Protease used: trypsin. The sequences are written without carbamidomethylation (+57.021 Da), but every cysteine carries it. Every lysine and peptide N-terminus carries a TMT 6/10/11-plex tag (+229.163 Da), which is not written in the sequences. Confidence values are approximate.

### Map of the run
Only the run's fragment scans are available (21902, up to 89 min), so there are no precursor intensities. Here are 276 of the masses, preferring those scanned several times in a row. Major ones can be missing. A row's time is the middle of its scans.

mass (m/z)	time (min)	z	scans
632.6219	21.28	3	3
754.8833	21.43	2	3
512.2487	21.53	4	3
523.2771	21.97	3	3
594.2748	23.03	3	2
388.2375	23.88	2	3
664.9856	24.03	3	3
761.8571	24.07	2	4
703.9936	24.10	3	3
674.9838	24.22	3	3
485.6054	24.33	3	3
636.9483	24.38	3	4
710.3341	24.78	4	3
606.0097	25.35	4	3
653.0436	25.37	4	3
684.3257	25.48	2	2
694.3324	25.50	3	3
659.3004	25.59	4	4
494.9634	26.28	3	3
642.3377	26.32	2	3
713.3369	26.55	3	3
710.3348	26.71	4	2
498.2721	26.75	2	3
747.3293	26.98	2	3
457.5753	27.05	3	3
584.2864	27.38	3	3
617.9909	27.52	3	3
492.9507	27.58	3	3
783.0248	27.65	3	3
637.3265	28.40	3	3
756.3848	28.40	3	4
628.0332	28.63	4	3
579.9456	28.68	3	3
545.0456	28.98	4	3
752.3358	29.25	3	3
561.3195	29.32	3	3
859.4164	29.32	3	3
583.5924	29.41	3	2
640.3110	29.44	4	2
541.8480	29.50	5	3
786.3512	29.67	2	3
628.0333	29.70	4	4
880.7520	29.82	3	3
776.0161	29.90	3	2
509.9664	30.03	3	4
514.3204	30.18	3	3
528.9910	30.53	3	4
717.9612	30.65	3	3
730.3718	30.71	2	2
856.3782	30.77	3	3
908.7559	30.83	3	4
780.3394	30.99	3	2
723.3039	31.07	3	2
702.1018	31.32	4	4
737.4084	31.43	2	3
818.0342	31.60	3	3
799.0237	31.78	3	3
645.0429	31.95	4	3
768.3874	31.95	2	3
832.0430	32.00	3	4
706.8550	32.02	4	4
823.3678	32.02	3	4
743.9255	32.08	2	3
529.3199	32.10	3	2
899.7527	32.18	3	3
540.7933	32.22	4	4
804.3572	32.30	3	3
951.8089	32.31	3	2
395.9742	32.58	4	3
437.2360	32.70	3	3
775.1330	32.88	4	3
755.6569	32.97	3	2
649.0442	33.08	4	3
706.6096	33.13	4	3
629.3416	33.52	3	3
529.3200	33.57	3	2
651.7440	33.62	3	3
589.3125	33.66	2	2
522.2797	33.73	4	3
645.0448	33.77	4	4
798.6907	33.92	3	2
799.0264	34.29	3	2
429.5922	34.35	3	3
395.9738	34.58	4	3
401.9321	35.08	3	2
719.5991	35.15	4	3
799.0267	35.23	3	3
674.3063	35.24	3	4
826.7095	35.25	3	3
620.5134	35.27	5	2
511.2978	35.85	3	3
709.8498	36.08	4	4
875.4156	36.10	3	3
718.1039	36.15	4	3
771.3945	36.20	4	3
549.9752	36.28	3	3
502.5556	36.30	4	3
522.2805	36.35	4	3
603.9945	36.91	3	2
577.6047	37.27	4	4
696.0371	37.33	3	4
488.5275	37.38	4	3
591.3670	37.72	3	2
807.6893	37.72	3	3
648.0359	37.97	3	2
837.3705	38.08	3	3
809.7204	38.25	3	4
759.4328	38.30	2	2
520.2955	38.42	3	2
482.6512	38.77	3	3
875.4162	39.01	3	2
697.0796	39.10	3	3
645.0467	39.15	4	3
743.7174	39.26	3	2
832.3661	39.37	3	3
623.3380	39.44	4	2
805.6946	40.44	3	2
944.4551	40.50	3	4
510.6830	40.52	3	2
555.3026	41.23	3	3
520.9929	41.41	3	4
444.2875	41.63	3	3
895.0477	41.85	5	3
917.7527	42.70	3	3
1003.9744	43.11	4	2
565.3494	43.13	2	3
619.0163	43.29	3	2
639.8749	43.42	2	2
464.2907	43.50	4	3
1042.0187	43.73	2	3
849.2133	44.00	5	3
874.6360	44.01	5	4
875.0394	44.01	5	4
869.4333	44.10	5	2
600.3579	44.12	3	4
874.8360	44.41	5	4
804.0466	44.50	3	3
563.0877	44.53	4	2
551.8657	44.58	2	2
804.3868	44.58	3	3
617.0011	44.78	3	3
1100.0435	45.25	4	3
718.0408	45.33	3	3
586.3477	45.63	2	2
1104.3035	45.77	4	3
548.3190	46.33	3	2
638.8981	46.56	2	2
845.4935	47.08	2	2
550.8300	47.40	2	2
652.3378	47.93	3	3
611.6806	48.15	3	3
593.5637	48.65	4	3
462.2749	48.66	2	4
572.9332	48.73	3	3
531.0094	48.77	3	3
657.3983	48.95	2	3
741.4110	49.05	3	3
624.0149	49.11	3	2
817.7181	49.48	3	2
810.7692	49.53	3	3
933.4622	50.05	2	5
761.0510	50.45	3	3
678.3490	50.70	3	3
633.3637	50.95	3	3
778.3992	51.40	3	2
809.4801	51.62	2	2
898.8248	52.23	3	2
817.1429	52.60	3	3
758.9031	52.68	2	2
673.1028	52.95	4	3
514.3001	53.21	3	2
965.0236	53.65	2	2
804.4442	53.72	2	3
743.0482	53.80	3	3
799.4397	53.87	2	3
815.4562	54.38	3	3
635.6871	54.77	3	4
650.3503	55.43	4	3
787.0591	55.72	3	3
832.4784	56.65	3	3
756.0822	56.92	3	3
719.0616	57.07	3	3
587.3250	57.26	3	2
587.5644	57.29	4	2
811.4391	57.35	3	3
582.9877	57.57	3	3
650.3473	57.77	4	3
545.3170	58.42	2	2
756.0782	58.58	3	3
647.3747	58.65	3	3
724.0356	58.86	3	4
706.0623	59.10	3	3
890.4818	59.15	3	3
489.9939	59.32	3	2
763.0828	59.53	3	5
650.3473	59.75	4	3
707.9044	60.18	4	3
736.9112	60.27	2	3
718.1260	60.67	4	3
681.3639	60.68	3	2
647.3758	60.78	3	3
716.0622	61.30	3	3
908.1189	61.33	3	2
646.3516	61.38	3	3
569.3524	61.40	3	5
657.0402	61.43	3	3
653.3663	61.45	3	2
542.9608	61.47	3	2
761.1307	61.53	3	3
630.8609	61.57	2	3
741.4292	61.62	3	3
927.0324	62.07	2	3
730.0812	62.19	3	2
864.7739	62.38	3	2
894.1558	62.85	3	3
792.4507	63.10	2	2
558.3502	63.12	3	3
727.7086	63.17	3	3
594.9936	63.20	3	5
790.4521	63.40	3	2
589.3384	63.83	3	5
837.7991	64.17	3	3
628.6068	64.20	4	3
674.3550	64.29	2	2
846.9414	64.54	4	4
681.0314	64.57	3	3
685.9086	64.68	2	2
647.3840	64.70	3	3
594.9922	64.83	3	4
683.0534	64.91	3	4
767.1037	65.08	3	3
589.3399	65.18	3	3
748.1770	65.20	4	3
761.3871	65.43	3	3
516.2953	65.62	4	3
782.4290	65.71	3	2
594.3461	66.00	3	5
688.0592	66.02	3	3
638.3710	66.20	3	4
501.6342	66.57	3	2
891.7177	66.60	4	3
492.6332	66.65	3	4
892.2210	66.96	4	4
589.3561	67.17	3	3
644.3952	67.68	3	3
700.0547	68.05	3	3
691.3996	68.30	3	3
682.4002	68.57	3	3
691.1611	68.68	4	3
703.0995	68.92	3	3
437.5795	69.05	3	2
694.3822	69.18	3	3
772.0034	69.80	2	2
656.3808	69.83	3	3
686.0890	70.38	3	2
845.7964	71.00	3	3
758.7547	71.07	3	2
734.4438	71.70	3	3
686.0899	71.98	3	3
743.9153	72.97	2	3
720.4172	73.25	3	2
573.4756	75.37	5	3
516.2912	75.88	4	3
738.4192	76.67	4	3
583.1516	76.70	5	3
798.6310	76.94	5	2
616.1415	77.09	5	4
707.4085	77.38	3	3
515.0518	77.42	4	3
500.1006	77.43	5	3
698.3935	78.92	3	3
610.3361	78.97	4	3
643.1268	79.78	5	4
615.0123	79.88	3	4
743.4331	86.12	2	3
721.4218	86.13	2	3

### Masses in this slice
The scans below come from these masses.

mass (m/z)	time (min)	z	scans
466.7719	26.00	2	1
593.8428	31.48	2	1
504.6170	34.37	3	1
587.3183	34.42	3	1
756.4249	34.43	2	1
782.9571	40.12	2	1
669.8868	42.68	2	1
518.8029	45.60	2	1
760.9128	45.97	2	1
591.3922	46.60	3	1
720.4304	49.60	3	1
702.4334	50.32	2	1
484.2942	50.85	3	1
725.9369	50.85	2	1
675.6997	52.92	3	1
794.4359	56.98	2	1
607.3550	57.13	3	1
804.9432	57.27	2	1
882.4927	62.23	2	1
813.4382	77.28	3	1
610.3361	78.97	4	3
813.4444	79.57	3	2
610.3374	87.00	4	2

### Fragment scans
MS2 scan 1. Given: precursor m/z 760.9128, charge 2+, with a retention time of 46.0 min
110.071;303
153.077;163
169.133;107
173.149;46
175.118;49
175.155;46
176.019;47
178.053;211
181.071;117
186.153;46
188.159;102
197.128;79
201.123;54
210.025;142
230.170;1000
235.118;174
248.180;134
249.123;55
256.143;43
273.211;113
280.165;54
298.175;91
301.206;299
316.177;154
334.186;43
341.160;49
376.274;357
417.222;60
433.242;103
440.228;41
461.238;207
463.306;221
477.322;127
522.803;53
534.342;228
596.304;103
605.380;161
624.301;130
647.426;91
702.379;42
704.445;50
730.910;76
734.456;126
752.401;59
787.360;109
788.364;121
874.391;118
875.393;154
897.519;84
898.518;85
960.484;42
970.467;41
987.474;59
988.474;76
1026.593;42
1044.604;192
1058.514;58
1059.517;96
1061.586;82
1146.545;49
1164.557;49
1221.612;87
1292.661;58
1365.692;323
Peptide matches:
#1 ACYYSLASK (almost certain, 99%)
Fragment matches: 376.274 -> y1, 463.306 -> y2, 534.342 -> y3, 647.426 -> y4, 734.456 -> y5, 897.519 -> y6, 301.206 -> b1, 461.238 -> b2, 624.301 -> b3, 787.360 -> b4, 874.391 -> b5, 987.474 -> b6, 1058.514 -> b7, 273.211 -> a1, 433.242 -> a2, 596.304 -> a3, 752.401 -> parent-17^2+, 230.170 -> tag ion, 898.518 -> y6 isotope

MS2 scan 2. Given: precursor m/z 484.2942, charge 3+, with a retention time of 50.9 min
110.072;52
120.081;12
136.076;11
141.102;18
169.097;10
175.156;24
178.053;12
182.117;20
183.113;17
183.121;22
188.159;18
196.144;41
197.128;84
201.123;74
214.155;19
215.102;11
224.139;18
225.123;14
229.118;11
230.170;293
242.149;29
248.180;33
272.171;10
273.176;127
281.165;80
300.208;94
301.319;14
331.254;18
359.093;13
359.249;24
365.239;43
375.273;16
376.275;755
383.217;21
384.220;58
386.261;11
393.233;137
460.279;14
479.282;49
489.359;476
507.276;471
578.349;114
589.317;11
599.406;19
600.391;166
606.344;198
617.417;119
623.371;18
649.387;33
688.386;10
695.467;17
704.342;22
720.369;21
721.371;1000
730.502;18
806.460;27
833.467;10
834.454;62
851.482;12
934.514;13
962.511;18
Peptide matches:
#1 YNVDIQIK (almost certain, 99%)
Fragment matches: 376.275 -> y1, 489.359 -> y2, 617.417 -> y3, 730.502 -> y4, 393.233 -> b1, 507.276 -> b2, 606.344 -> b3, 721.371 -> b4, 834.454 -> b5, 962.511 -> b6, 359.249 -> y1-17, 599.406 -> y3-18, 600.391 -> y3-17, 589.317 -> b3-17, 704.342 -> b4-17, 365.239 -> a1, 479.282 -> a2, 578.349 -> a3, 806.460 -> a5, 934.514 -> a6, 201.123 -> internal-DI-28, 214.155 -> internal-IQ-28, 215.102 -> internal-VD, 229.118 -> internal-DI, 242.149 -> internal-IQ, 136.076 -> immonium Y, 230.170 -> tag ion

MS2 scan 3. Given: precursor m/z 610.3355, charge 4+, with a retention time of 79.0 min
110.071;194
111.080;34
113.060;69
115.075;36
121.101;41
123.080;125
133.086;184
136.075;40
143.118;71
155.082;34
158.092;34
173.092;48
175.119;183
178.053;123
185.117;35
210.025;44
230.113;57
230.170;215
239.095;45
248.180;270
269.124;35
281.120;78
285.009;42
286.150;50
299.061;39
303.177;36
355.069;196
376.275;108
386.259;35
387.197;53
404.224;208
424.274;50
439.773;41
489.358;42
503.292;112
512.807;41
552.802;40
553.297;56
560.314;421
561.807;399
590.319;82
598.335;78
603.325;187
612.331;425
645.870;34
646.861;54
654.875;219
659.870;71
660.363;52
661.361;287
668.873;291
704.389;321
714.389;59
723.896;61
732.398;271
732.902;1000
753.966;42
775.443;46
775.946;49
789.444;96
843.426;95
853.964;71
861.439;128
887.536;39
Peptide matches:
#1 IIREHEDTLAGIEATGVTQR (almost certain, 99%)
Fragment matches: 175.119 -> y1, 303.177 -> y2, 404.224 -> y3, 503.292 -> y4, 560.314 -> y5, 661.361 -> y6, 732.398 -> y7, 861.439 -> y8, 439.773 -> b5^2+, 561.807 -> b7^2+, 612.331 -> b8^2+, 668.873 -> b9^2+, 704.389 -> b10^2+, 732.902 -> b11^2+, 789.444 -> b12^2+, 853.964 -> b13^2+, 158.092 -> y1-17, 286.150 -> y2-17, 387.197 -> y3-17, 714.389 -> y7-18, 843.426 -> y8-18, 552.802 -> b7-18^2+, 553.297 -> b7-17^2+, 603.325 -> b8-18^2+, 659.870 -> b9-18^2+, 660.363 -> b9-17^2+, 723.896 -> b11-18^2+, 155.082 -> internal-AT-18, 173.092 -> internal-AT, 230.113 -> internal-TQ, 110.071 -> immonium H, 230.170 -> tag ion

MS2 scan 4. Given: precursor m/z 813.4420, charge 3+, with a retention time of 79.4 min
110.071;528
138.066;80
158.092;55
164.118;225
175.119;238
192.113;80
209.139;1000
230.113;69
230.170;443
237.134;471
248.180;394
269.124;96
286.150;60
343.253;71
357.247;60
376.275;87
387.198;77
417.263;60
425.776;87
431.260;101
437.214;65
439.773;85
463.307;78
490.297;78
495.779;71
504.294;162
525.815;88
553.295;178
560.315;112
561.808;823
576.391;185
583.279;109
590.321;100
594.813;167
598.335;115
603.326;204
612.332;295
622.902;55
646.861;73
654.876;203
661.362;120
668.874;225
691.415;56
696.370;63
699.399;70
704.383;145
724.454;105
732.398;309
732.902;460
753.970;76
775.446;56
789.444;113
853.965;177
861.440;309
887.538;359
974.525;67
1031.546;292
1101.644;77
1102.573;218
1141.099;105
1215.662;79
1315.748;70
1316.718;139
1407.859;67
Same neutral mass as scan 3, at another charge and at about the same time. Recurring here: scan 3's b11^2+, b12^2+, b13^2+, y1, y5, y6, y7 and y8.
Peptide matches:
#1 IIREHEDTLAGIEATGVTQR (almost certain, 99%)
Fragment matches: 175.119 -> y1, 560.315 -> y5, 661.362 -> y6, 732.398 -> y7, 861.440 -> y8, 974.525 -> y9, 1031.546 -> y10, 1102.573 -> y11, 1215.662 -> y12, 1316.718 -> y13, 343.253 -> b1, 439.773 -> b5^2+, 504.294 -> b6^2+, 561.808 -> b7^2+, 612.332 -> b8^2+, 668.874 -> b9^2+, 732.902 -> b11^2+, 789.444 -> b12^2+, 853.965 -> b13^2+, 158.092 -> y1-17, 286.150 -> y2-17, 387.198 -> y3-17, 724.454 -> b4-17, 431.260 -> b5-17^2+, 495.779 -> b6-17^2+, 553.295 -> b7-17^2+, 603.326 -> b8-18^2+, 230.113 -> internal-TQ, 110.071 -> immonium H, 230.170 -> tag ion

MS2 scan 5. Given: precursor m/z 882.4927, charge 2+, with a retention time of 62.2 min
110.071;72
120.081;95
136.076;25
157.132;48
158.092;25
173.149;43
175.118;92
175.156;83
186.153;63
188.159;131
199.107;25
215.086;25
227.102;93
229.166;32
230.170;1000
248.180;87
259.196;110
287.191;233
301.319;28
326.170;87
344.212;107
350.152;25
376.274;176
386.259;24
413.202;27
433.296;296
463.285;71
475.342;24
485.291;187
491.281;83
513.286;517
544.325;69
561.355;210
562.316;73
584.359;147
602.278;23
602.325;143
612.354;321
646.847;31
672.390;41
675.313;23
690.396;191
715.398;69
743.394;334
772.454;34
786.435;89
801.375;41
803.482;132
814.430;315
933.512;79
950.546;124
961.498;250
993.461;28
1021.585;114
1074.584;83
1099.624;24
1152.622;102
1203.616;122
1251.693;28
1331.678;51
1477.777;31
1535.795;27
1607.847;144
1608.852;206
Peptide matches:
#1 GPEVMAFIEQGK (almost certain, 99%)
Fragment matches: 376.274 -> y1, 433.296 -> y2, 561.355 -> y3, 690.396 -> y4, 803.482 -> y5, 950.546 -> y6, 1021.585 -> y7, 1152.622 -> y8, 1251.693 -> y9, 1477.777 -> y11, 287.191 -> b1, 513.286 -> b3, 612.354 -> b4, 743.394 -> b5, 814.430 -> b6, 961.498 -> b7, 1074.584 -> b8, 1203.616 -> b9, 1331.678 -> b10, 544.325 -> y3-17, 672.390 -> y4-18, 933.512 -> y6-17, 259.196 -> a1, 485.291 -> a3, 584.359 -> a4, 715.398 -> a5, 786.435 -> a6, 199.107 -> internal-PE-28, 227.102 -> internal-PE, 326.170 -> internal-PEV, 350.152 -> internal-MAF, 675.313 -> internal-PEVMAF, 120.081 -> immonium F, 230.170 -> tag ion

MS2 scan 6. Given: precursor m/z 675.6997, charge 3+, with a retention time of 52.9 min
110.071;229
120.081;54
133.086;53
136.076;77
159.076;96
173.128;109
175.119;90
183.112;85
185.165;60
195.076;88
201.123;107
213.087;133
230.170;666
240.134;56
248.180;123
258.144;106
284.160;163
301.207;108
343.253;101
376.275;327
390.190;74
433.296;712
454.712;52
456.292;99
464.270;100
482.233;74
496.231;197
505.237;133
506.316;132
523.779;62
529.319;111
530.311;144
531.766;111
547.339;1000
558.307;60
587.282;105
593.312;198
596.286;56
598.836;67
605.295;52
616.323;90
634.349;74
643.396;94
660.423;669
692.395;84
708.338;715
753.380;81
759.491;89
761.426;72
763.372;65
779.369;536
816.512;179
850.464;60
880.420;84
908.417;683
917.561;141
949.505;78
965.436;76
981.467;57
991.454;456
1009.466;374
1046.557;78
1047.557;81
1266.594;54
Peptide matches:
#1 AYEDAETVTGVINGK (almost certain, 99%)
Fragment matches: 376.275 -> y1, 433.296 -> y2, 547.339 -> y3, 660.423 -> y4, 759.491 -> y5, 816.512 -> y6, 917.561 -> y7, 301.207 -> b1, 464.270 -> b2, 593.312 -> b3, 708.338 -> b4, 779.369 -> b5, 908.417 -> b6, 1009.466 -> b7, 1266.594 -> b10, 530.311 -> y3-17, 643.396 -> y4-17, 991.454 -> b7-18, 880.420 -> a6, 981.467 -> a7, 159.076 -> internal-TG, 173.128 -> internal-TV-28, 183.112 -> internal-TV-18, 201.123 -> internal-TV, 240.134 -> internal-VTG-18, 258.144 -> internal-VTG, 136.076 -> immonium Y, 230.170 -> tag ion

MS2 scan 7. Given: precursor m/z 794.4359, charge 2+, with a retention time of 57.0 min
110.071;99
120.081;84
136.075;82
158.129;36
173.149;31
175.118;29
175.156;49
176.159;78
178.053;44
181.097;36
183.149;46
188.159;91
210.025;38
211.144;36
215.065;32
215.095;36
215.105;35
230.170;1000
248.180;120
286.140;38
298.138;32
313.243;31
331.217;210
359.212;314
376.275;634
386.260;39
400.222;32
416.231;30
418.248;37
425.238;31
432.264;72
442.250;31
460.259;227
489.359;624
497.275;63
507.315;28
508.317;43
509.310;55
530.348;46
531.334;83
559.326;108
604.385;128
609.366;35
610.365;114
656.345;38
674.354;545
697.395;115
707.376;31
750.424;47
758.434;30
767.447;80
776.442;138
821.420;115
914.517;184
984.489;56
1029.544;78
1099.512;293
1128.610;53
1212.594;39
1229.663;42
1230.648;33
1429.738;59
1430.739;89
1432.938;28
Peptide matches:
#1 ETVDFYDLK (almost certain, 99%)
Fragment matches: 376.275 -> y1, 489.359 -> y2, 604.385 -> y3, 767.447 -> y4, 914.517 -> y5, 1029.544 -> y6, 1128.610 -> y7, 1229.663 -> y8, 359.212 -> b1, 460.259 -> b2, 559.326 -> b3, 674.354 -> b4, 821.420 -> b5, 984.489 -> b6, 1099.512 -> b7, 1212.594 -> b8, 750.424 -> y4-17, 442.250 -> b2-18, 656.345 -> b4-18, 331.217 -> a1, 432.264 -> a2, 531.334 -> a3, 120.081 -> immonium F, 136.075 -> immonium Y, 230.170 -> tag ion

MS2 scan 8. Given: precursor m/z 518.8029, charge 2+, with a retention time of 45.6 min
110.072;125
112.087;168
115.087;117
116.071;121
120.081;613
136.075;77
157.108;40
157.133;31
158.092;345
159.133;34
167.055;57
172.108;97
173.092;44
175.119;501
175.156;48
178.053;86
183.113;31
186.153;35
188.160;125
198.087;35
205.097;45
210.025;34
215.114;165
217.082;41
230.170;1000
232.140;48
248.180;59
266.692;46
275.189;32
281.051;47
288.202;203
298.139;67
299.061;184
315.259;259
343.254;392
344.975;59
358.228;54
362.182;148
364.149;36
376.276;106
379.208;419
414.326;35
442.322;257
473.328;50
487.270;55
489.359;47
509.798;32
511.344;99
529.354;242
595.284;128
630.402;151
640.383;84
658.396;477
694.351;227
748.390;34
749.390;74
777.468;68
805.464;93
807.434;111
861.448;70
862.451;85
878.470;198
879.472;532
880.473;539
Peptide matches:
#1 IVSEFGR (almost certain, 99%)
Fragment matches: 175.119 -> y1, 232.140 -> y2, 379.208 -> y3, 595.284 -> y5, 694.351 -> y6, 343.254 -> b1, 442.322 -> b2, 529.354 -> b3, 658.396 -> b4, 805.464 -> b5, 157.108 -> y1-18, 158.092 -> y1-17, 215.114 -> y2-17, 362.182 -> y3-17, 511.344 -> b3-18, 640.383 -> b4-18, 315.259 -> a1, 414.326 -> a2, 630.402 -> a4, 777.468 -> a5, 509.798 -> parent-18^2+, 205.097 -> internal-FG, 217.082 -> internal-SE, 364.149 -> internal-SEF, 112.087 -> immonium R-17, 120.081 -> immonium F, 230.170 -> tag ion

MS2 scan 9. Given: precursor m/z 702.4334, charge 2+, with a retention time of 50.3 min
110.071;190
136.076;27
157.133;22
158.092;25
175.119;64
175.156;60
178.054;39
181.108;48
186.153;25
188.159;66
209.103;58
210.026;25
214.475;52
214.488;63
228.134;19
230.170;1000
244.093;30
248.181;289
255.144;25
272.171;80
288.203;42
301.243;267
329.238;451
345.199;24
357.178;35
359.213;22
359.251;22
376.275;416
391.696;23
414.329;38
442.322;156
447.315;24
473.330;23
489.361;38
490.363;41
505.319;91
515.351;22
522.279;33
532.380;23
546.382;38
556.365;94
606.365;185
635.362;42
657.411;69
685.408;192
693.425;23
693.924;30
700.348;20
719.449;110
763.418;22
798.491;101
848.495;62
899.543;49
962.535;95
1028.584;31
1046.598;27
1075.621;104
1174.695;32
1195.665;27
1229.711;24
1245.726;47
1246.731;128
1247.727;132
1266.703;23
Peptide matches:
#1 VINELTEK (highly likely, 90%)
Fragment matches: 376.275 -> y1, 505.319 -> y2, 606.365 -> y3, 719.449 -> y4, 848.495 -> y5, 962.535 -> y6, 1075.621 -> y7, 329.238 -> b1, 442.322 -> b2, 556.365 -> b3, 685.408 -> b4, 798.491 -> b5, 899.543 -> b6, 1028.584 -> b7, 359.251 -> y1-17, 301.243 -> a1, 414.329 -> a2, 657.411 -> a4, 693.425 -> parent-18^2+, 228.134 -> internal-IN, 244.093 -> internal-NE, 357.178 -> internal-INE, 230.170 -> tag ion, 693.924 -> parent-18^2+ isotope

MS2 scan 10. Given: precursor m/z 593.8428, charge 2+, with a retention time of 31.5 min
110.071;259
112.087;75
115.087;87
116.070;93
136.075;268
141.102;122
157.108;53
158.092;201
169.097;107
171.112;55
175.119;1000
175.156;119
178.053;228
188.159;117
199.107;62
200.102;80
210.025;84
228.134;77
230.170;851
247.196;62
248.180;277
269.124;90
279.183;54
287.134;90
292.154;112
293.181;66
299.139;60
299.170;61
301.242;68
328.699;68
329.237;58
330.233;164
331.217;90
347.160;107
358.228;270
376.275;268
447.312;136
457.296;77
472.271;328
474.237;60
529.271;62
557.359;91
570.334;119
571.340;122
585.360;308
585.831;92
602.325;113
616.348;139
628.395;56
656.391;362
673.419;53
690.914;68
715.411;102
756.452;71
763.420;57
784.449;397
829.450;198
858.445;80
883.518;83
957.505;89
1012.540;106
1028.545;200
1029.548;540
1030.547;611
Peptide matches:
#1 QNLAQVER (almost certain, 99%)
Fragment matches: 175.119 -> y1, 602.325 -> y5, 715.411 -> y6, 829.450 -> y7, 358.228 -> b1, 472.271 -> b2, 585.360 -> b3, 656.391 -> b4, 784.449 -> b5, 883.518 -> b6, 157.108 -> y1-18, 158.092 -> y1-17, 287.134 -> y2-17, 330.233 -> a1, 557.359 -> a3, 628.395 -> a4, 756.452 -> a5, 299.170 -> internal-NLA, 112.087 -> immonium R-17, 230.170 -> tag ion

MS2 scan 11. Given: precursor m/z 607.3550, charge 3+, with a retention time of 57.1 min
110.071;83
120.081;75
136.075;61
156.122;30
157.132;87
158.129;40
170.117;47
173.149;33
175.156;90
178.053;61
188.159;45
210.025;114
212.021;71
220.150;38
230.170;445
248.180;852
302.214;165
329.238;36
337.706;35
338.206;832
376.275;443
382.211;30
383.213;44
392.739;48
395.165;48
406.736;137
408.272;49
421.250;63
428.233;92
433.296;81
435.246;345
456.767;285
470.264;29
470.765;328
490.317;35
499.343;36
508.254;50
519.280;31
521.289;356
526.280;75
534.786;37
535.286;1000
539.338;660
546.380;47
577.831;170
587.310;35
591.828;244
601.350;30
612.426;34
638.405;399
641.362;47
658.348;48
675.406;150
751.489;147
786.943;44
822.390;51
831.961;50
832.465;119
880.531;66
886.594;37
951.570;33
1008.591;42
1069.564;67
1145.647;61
Peptide matches: unidentified

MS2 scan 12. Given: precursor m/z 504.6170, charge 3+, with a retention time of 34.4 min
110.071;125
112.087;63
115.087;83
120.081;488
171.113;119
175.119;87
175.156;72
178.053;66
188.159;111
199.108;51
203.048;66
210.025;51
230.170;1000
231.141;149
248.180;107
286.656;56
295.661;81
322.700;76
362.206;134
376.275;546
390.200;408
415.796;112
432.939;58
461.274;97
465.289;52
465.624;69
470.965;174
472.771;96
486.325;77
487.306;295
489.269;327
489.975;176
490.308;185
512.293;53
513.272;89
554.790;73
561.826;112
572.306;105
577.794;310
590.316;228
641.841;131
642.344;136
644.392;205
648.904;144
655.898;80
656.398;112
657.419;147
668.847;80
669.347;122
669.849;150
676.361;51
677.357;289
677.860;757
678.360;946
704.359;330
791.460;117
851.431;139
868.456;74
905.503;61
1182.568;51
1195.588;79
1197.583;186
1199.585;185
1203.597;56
Peptide matches:
#1 CVTNFREK (almost certain, 99%)
Fragment matches: 376.275 -> y1, 512.293 -> y6^2+, 561.826 -> y7^2+, 390.200 -> b1, 489.269 -> b2, 590.316 -> b3, 704.359 -> b4, 851.431 -> b5, 487.306 -> y2-18, 644.392 -> y3-17, 322.700 -> y3-17^2+, 791.460 -> y4-17, 905.503 -> y5-17, 572.306 -> b3-18, 362.206 -> a1, 461.274 -> a2, 676.361 -> a4, 112.087 -> immonium R-17, 120.081 -> immonium F, 230.170 -> tag ion

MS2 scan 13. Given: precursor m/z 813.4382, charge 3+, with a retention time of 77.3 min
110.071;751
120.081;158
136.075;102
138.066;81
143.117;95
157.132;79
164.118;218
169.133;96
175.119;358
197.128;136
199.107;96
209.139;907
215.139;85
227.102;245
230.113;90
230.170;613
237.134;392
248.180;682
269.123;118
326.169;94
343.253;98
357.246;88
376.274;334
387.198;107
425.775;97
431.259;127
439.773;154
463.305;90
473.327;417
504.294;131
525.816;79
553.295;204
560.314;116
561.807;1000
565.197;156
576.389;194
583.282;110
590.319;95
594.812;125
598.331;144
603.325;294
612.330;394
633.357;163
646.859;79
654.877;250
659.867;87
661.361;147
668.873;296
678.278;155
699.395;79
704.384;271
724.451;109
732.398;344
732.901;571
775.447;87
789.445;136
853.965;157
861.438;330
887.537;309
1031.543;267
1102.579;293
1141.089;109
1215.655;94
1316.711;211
Same precursor as scan 4, but 2 min earlier. Recurring here: scan 4's y5, y6, y7, y8, y10, y11, y12 and y13.
Peptide matches:
#1 IIREHEDTLAGIEATGVTQR (highly likely, 90%)
Fragment matches: 175.119 -> y1, 560.314 -> y5, 661.361 -> y6, 732.398 -> y7, 861.438 -> y8, 1031.543 -> y10, 1102.579 -> y11, 1215.655 -> y12, 1316.711 -> y13, 343.253 -> b1, 439.773 -> b5^2+, 504.294 -> b6^2+, 561.807 -> b7^2+, 612.330 -> b8^2+, 668.873 -> b9^2+, 704.384 -> b10^2+, 732.901 -> b11^2+, 789.445 -> b12^2+, 853.965 -> b13^2+, 387.198 -> y3-17, 724.451 -> b4-17, 431.259 -> b5-17^2+, 553.295 -> b7-17^2+, 603.325 -> b8-18^2+, 659.867 -> b9-18^2+, 197.128 -> internal-TL-18, 215.139 -> internal-TL, 230.113 -> internal-TQ, 110.071 -> immonium H, 230.170 -> tag ion

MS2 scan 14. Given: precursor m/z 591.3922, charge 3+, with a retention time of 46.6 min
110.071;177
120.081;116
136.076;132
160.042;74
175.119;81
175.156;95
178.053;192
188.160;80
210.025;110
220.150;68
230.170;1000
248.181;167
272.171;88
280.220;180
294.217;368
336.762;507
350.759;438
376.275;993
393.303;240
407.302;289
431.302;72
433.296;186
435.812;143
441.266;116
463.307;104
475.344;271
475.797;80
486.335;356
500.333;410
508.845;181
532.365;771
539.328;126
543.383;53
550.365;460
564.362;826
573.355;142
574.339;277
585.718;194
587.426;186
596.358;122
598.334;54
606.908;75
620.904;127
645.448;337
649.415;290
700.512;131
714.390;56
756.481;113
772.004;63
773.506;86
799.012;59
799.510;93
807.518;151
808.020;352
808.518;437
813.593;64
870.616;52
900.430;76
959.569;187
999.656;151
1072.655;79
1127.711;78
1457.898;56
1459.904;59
Peptide matches:
#1 KIIGEQLGVK (almost certain, 99%)
Fragment matches: 376.275 -> y1, 475.344 -> y2, 532.365 -> y3, 645.448 -> y4, 773.506 -> y5, 959.569 -> y7, 1072.655 -> y8, 587.426 -> b1, 294.217 -> b1^2+, 700.512 -> b2, 350.759 -> b2^2+, 813.593 -> b3, 407.302 -> b3^2+, 870.616 -> b4, 435.812 -> b4^2+, 999.656 -> b5, 500.333 -> b5^2+, 1127.711 -> b6, 564.362 -> b6^2+, 620.904 -> b7^2+, 649.415 -> b8^2+, 756.481 -> y5-17, 585.718 -> parent-17^3+, 230.170 -> tag ion

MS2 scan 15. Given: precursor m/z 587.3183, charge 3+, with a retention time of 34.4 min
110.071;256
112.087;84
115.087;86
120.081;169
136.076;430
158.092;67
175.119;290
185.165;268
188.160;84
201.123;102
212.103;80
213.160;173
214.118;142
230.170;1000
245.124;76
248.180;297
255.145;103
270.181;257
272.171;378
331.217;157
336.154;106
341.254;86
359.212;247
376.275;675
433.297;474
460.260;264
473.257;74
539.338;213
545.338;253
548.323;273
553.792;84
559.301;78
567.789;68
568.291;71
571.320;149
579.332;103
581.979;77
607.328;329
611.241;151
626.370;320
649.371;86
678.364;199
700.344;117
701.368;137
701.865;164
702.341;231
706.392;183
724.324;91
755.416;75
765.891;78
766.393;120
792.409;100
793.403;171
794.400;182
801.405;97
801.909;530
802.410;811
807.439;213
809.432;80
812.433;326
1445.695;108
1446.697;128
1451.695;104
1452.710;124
Peptide matches:
#1 ETFANRGESYK (almost certain, 99%)
Fragment matches: 376.275 -> y1, 539.338 -> y2, 626.370 -> y3, 755.416 -> y4, 812.433 -> y5, 701.368 -> y10^2+, 359.212 -> b1, 460.260 -> b2, 607.328 -> b3, 678.364 -> b4, 792.409 -> b5, 567.789 -> b8^2+, 331.217 -> a1, 579.332 -> a3, 112.087 -> immonium R-17, 120.081 -> immonium F, 136.076 -> immonium Y, 230.170 -> tag ion, 568.291 -> b8^2+ isotope, 701.865 -> y10^2+ isotope

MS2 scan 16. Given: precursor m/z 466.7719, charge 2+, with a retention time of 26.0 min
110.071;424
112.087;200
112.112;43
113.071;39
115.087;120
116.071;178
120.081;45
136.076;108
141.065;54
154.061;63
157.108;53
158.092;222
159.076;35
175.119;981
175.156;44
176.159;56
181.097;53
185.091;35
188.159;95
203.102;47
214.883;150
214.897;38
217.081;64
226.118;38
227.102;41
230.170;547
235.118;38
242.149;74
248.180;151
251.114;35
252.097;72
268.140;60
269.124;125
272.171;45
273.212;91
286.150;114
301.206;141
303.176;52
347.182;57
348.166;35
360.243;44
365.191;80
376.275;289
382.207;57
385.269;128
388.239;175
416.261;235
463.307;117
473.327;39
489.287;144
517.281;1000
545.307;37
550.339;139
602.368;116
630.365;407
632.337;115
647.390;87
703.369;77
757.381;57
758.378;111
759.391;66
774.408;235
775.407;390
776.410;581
Peptide matches:
#1 ASELGAR (highly likely, 95%)
Fragment matches: 175.119 -> y1, 303.176 -> y3, 416.261 -> y4, 545.307 -> y5, 632.337 -> y6, 301.206 -> b1, 388.239 -> b2, 517.281 -> b3, 630.365 -> b4, 157.108 -> y1-18, 158.092 -> y1-17, 286.150 -> y3-17, 273.212 -> a1, 360.243 -> a2, 489.287 -> a3, 602.368 -> a4, 242.149 -> internal-LGA, 112.087 -> immonium R-17, 230.170 -> tag ion

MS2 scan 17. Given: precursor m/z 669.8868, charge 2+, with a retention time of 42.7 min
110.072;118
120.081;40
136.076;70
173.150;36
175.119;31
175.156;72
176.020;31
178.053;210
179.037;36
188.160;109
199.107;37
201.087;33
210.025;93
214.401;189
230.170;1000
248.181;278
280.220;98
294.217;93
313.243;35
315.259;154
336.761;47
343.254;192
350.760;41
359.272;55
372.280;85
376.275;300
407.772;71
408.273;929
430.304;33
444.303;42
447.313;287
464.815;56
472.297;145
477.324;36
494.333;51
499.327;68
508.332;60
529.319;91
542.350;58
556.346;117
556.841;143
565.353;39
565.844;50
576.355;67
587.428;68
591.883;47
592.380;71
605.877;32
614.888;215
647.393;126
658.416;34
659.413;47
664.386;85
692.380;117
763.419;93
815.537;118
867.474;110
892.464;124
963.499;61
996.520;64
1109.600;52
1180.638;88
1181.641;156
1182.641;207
Peptide matches:
#1 LEGYAEAK (almost certain, 99%)
Fragment matches: 376.275 -> y1, 447.313 -> y2, 576.355 -> y3, 647.393 -> y4, 867.474 -> y6, 996.520 -> y7, 343.254 -> b1, 472.297 -> b2, 529.319 -> b3, 692.380 -> b4, 763.419 -> b5, 892.464 -> b6, 963.499 -> b7, 315.259 -> a1, 444.303 -> a2, 664.386 -> a4, 136.076 -> immonium Y, 230.170 -> tag ion

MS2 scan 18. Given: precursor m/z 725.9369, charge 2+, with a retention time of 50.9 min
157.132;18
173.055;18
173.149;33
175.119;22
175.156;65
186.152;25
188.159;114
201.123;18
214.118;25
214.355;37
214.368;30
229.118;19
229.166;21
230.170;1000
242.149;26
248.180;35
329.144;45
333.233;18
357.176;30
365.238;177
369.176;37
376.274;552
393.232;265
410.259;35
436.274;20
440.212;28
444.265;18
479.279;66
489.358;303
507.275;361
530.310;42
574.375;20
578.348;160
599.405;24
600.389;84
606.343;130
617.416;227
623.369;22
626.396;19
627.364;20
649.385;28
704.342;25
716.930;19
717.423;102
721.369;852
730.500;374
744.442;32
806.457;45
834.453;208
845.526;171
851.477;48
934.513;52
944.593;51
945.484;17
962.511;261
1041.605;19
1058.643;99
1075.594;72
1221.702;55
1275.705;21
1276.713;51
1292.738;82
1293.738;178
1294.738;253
The same neutral mass as scan 2, at another charge and at about the same time. The peaks in common include that scan's b3, b4, b5, b6, y1, y2, y3 and y4.
Peptide matches:
#1 YNVDIQIK (almost certain, 99%)
Fragment matches: 376.274 -> y1, 489.358 -> y2, 617.416 -> y3, 730.500 -> y4, 845.526 -> y5, 944.593 -> y6, 1058.643 -> y7, 393.232 -> b1, 507.275 -> b2, 606.343 -> b3, 721.369 -> b4, 834.453 -> b5, 962.511 -> b6, 1075.594 -> b7, 599.405 -> y3-18, 600.389 -> y3-17, 1041.605 -> y7-17, 704.342 -> b4-17, 945.484 -> b6-17, 365.238 -> a1, 479.279 -> a2, 578.348 -> a3, 806.457 -> a5, 934.513 -> a6, 716.930 -> parent-18^2+, 717.423 -> parent-17^2+, 201.123 -> internal-DI-28, 214.118 -> internal-NV, 229.118 -> internal-DI, 242.149 -> internal-IQ, 329.144 -> internal-NVD, 357.176 -> internal-DIQ, 230.170 -> tag ion

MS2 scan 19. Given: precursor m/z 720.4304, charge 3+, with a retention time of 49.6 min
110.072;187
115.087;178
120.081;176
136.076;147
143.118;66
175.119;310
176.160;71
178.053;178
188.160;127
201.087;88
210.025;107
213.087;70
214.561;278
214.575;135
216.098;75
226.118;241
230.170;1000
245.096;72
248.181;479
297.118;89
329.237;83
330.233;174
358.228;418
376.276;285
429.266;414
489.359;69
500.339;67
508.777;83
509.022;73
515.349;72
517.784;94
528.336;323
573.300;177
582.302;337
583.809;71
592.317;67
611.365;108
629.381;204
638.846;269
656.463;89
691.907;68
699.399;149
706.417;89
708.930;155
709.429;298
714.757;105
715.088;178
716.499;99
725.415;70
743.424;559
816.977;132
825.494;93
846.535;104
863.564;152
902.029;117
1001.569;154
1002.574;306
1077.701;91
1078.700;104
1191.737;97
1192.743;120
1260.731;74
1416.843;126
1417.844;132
Peptide matches:
#1 QAVTNPQNTLFAIKR (almost certain, 99%)
Fragment matches: 175.119 -> y1, 716.499 -> y4, 863.564 -> y5, 1077.701 -> y7, 1191.737 -> y8, 1416.843 -> y10, 708.930 -> y10^2+, 358.228 -> b1, 429.266 -> b2, 528.336 -> b3, 629.381 -> b4, 743.424 -> b5, 515.349 -> y2-17, 846.535 -> y5-17, 611.365 -> b4-18, 725.415 -> b5-18, 330.233 -> a1, 500.339 -> a3, 714.757 -> parent-17^3+, 120.081 -> immonium F, 230.170 -> tag ion, 715.088 -> parent-17^3+ isotope, 1078.700 -> y7 isotope, 1192.743 -> y8 isotope, 1417.844 -> y10 isotope

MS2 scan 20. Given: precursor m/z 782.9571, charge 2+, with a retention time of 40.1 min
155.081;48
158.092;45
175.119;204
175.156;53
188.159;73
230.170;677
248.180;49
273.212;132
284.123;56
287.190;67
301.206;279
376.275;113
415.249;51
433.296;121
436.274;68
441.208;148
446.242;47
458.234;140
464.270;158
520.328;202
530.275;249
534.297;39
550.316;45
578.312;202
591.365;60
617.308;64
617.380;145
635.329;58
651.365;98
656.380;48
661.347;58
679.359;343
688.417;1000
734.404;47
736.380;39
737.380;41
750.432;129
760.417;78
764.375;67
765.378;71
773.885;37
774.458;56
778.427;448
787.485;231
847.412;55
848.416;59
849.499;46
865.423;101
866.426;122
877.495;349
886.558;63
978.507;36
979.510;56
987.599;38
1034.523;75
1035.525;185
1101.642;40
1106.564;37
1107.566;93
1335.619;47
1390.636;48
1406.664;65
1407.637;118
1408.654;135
Peptide matches:
#1 AYNTVVPASGK (almost certain, 99%)
Fragment matches: 376.275 -> y1, 433.296 -> y2, 520.328 -> y3, 591.365 -> y4, 688.417 -> y5, 787.485 -> y6, 886.558 -> y7, 987.599 -> y8, 1101.642 -> y9, 301.206 -> b1, 464.270 -> b2, 578.312 -> b3, 679.359 -> b4, 778.427 -> b5, 877.495 -> b6, 661.347 -> b4-18, 760.417 -> b5-18, 273.212 -> a1, 436.274 -> a2, 550.316 -> a3, 651.365 -> a4, 750.432 -> a5, 849.499 -> a6, 230.170 -> tag ion
Apparently also in the isolation window: GQDSFTIQPGER, charge 2, m/z 782.40; its peaks: 175.119 -> y1, 415.249 -> b2, 458.234 -> y4, 530.275 -> b3, 617.308 -> b4, 764.375 -> b5, 865.423 -> b6, 978.507 -> b7, 1034.523 -> y9, 1106.564 -> b8

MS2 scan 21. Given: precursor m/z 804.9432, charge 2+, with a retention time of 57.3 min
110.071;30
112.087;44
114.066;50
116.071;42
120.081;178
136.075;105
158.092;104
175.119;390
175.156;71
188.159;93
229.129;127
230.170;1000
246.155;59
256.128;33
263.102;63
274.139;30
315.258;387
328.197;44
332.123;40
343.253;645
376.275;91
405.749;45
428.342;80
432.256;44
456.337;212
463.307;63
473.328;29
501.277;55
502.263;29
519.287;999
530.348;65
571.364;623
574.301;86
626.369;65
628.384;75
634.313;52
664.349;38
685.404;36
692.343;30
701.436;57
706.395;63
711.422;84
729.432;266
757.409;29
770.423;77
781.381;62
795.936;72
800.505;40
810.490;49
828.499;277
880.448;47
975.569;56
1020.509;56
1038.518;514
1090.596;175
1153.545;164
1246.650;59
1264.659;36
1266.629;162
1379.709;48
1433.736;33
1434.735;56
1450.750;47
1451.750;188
Peptide matches:
#1 LIDGTVFDSSVAR (almost certain, 99%)
Fragment matches: 175.119 -> y1, 246.155 -> y2, 432.256 -> y4, 519.287 -> y5, 634.313 -> y6, 781.381 -> y7, 880.448 -> y8, 1038.518 -> y10, 1153.545 -> y11, 1266.629 -> y12, 343.253 -> b1, 456.337 -> b2, 571.364 -> b3, 628.384 -> b4, 729.432 -> b5, 828.499 -> b6, 975.569 -> b7, 1090.596 -> b8, 1264.659 -> b10, 158.092 -> y1-17, 229.129 -> y2-17, 328.197 -> y3-17, 501.277 -> y5-18, 502.263 -> y5-17, 1020.509 -> y10-18, 711.422 -> b5-18, 810.490 -> b6-18, 1246.650 -> b10-18, 315.258 -> a1, 428.342 -> a2, 701.436 -> a5, 800.505 -> a6, 795.936 -> parent-18^2+, 256.128 -> internal-SSV-18, 263.102 -> internal-FD, 274.139 -> internal-SSV, 112.087 -> immonium R-17, 120.081 -> immonium F, 230.170 -> tag ion

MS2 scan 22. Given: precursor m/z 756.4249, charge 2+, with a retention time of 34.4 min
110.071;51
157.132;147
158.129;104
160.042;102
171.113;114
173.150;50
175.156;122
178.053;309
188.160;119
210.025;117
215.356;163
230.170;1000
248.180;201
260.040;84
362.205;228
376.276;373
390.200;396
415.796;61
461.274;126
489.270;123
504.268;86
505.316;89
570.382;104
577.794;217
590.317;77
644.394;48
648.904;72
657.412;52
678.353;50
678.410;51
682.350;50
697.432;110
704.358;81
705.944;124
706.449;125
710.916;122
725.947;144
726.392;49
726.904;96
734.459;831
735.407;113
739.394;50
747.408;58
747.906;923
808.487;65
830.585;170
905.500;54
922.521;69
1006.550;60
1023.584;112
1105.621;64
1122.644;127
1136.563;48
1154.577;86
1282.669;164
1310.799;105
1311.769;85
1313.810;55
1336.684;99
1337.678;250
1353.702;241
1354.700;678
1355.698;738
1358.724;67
Same neutral mass as scan 12, at another charge and at about the same time. The peaks in common include scan 12's b1, b2, b3, b4 and y1.
Peptide matches:
#1 CVTNFREK (almost certain, 99%)
Fragment matches: 376.276 -> y1, 505.316 -> y2, 808.487 -> y4, 922.521 -> y5, 1023.584 -> y6, 1122.644 -> y7, 390.200 -> b1, 489.270 -> b2, 590.317 -> b3, 704.358 -> b4, 504.268 -> b6^2+, 1136.563 -> b7, 644.394 -> y3-17, 905.500 -> y5-17, 1006.550 -> y6-17, 1105.621 -> y7-17, 362.205 -> a1, 461.274 -> a2, 747.906 -> parent-17^2+, 230.170 -> tag ion

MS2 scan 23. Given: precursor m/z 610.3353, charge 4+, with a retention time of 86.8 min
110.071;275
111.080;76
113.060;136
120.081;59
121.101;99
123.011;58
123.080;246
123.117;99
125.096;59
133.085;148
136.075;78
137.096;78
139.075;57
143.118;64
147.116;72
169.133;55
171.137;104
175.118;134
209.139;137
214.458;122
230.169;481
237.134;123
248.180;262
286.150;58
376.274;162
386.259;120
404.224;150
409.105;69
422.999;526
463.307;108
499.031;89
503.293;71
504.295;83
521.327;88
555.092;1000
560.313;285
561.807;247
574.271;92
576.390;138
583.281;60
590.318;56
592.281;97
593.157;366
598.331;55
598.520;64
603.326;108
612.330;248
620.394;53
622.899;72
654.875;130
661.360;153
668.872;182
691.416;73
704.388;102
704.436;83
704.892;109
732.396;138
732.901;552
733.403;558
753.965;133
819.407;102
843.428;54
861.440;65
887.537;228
The same precursor as scan 3, but 8 min later. Recurring here: scan 3's b11^2+, y1, y3, y4, y5, y6, y7 and y8.
Peptide matches:
#1 IIREHEDTLAGIEATGVTQR (almost certain, 99%)
Fragment matches: 175.118 -> y1, 404.224 -> y3, 503.293 -> y4, 560.313 -> y5, 661.360 -> y6, 732.396 -> y7, 861.440 -> y8, 504.295 -> b6^2+, 561.807 -> b7^2+, 612.330 -> b8^2+, 668.872 -> b9^2+, 704.388 -> b10^2+, 732.901 -> b11^2+, 286.150 -> y2-17, 843.428 -> y8-18, 603.326 -> b8-18^2+, 110.071 -> immonium H, 230.169 -> tag ion, 704.892 -> b10^2+ isotope, 733.403 -> b11^2+ isotope

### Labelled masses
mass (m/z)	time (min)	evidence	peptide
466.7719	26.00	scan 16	ASELGAR
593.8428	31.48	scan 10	QNLAQVER
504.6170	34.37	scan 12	CVTNFREK
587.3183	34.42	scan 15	ETFANRGESYK
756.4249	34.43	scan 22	CVTNFREK
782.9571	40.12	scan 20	AYNTVVPASGK
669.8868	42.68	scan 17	LEGYAEAK
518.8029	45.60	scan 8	IVSEFGR
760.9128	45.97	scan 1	ACYYSLASK
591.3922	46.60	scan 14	KIIGEQLGVK
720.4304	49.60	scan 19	QAVTNPQNTLFAIKR
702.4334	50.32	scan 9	VINELTEK
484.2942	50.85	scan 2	YNVDIQIK
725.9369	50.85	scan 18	YNVDIQIK
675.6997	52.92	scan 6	AYEDAETVTGVINGK
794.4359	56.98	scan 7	ETVDFYDLK
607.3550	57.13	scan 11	unlabelled
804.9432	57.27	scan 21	LIDGTVFDSSVAR
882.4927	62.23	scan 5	GPEVMAFIEQGK
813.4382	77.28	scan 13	IIREHEDTLAGIEATGVTQR
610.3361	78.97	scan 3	IIREHEDTLAGIEATGVTQR
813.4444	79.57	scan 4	IIREHEDTLAGIEATGVTQR
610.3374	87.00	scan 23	IIREHEDTLAGIEATGVTQR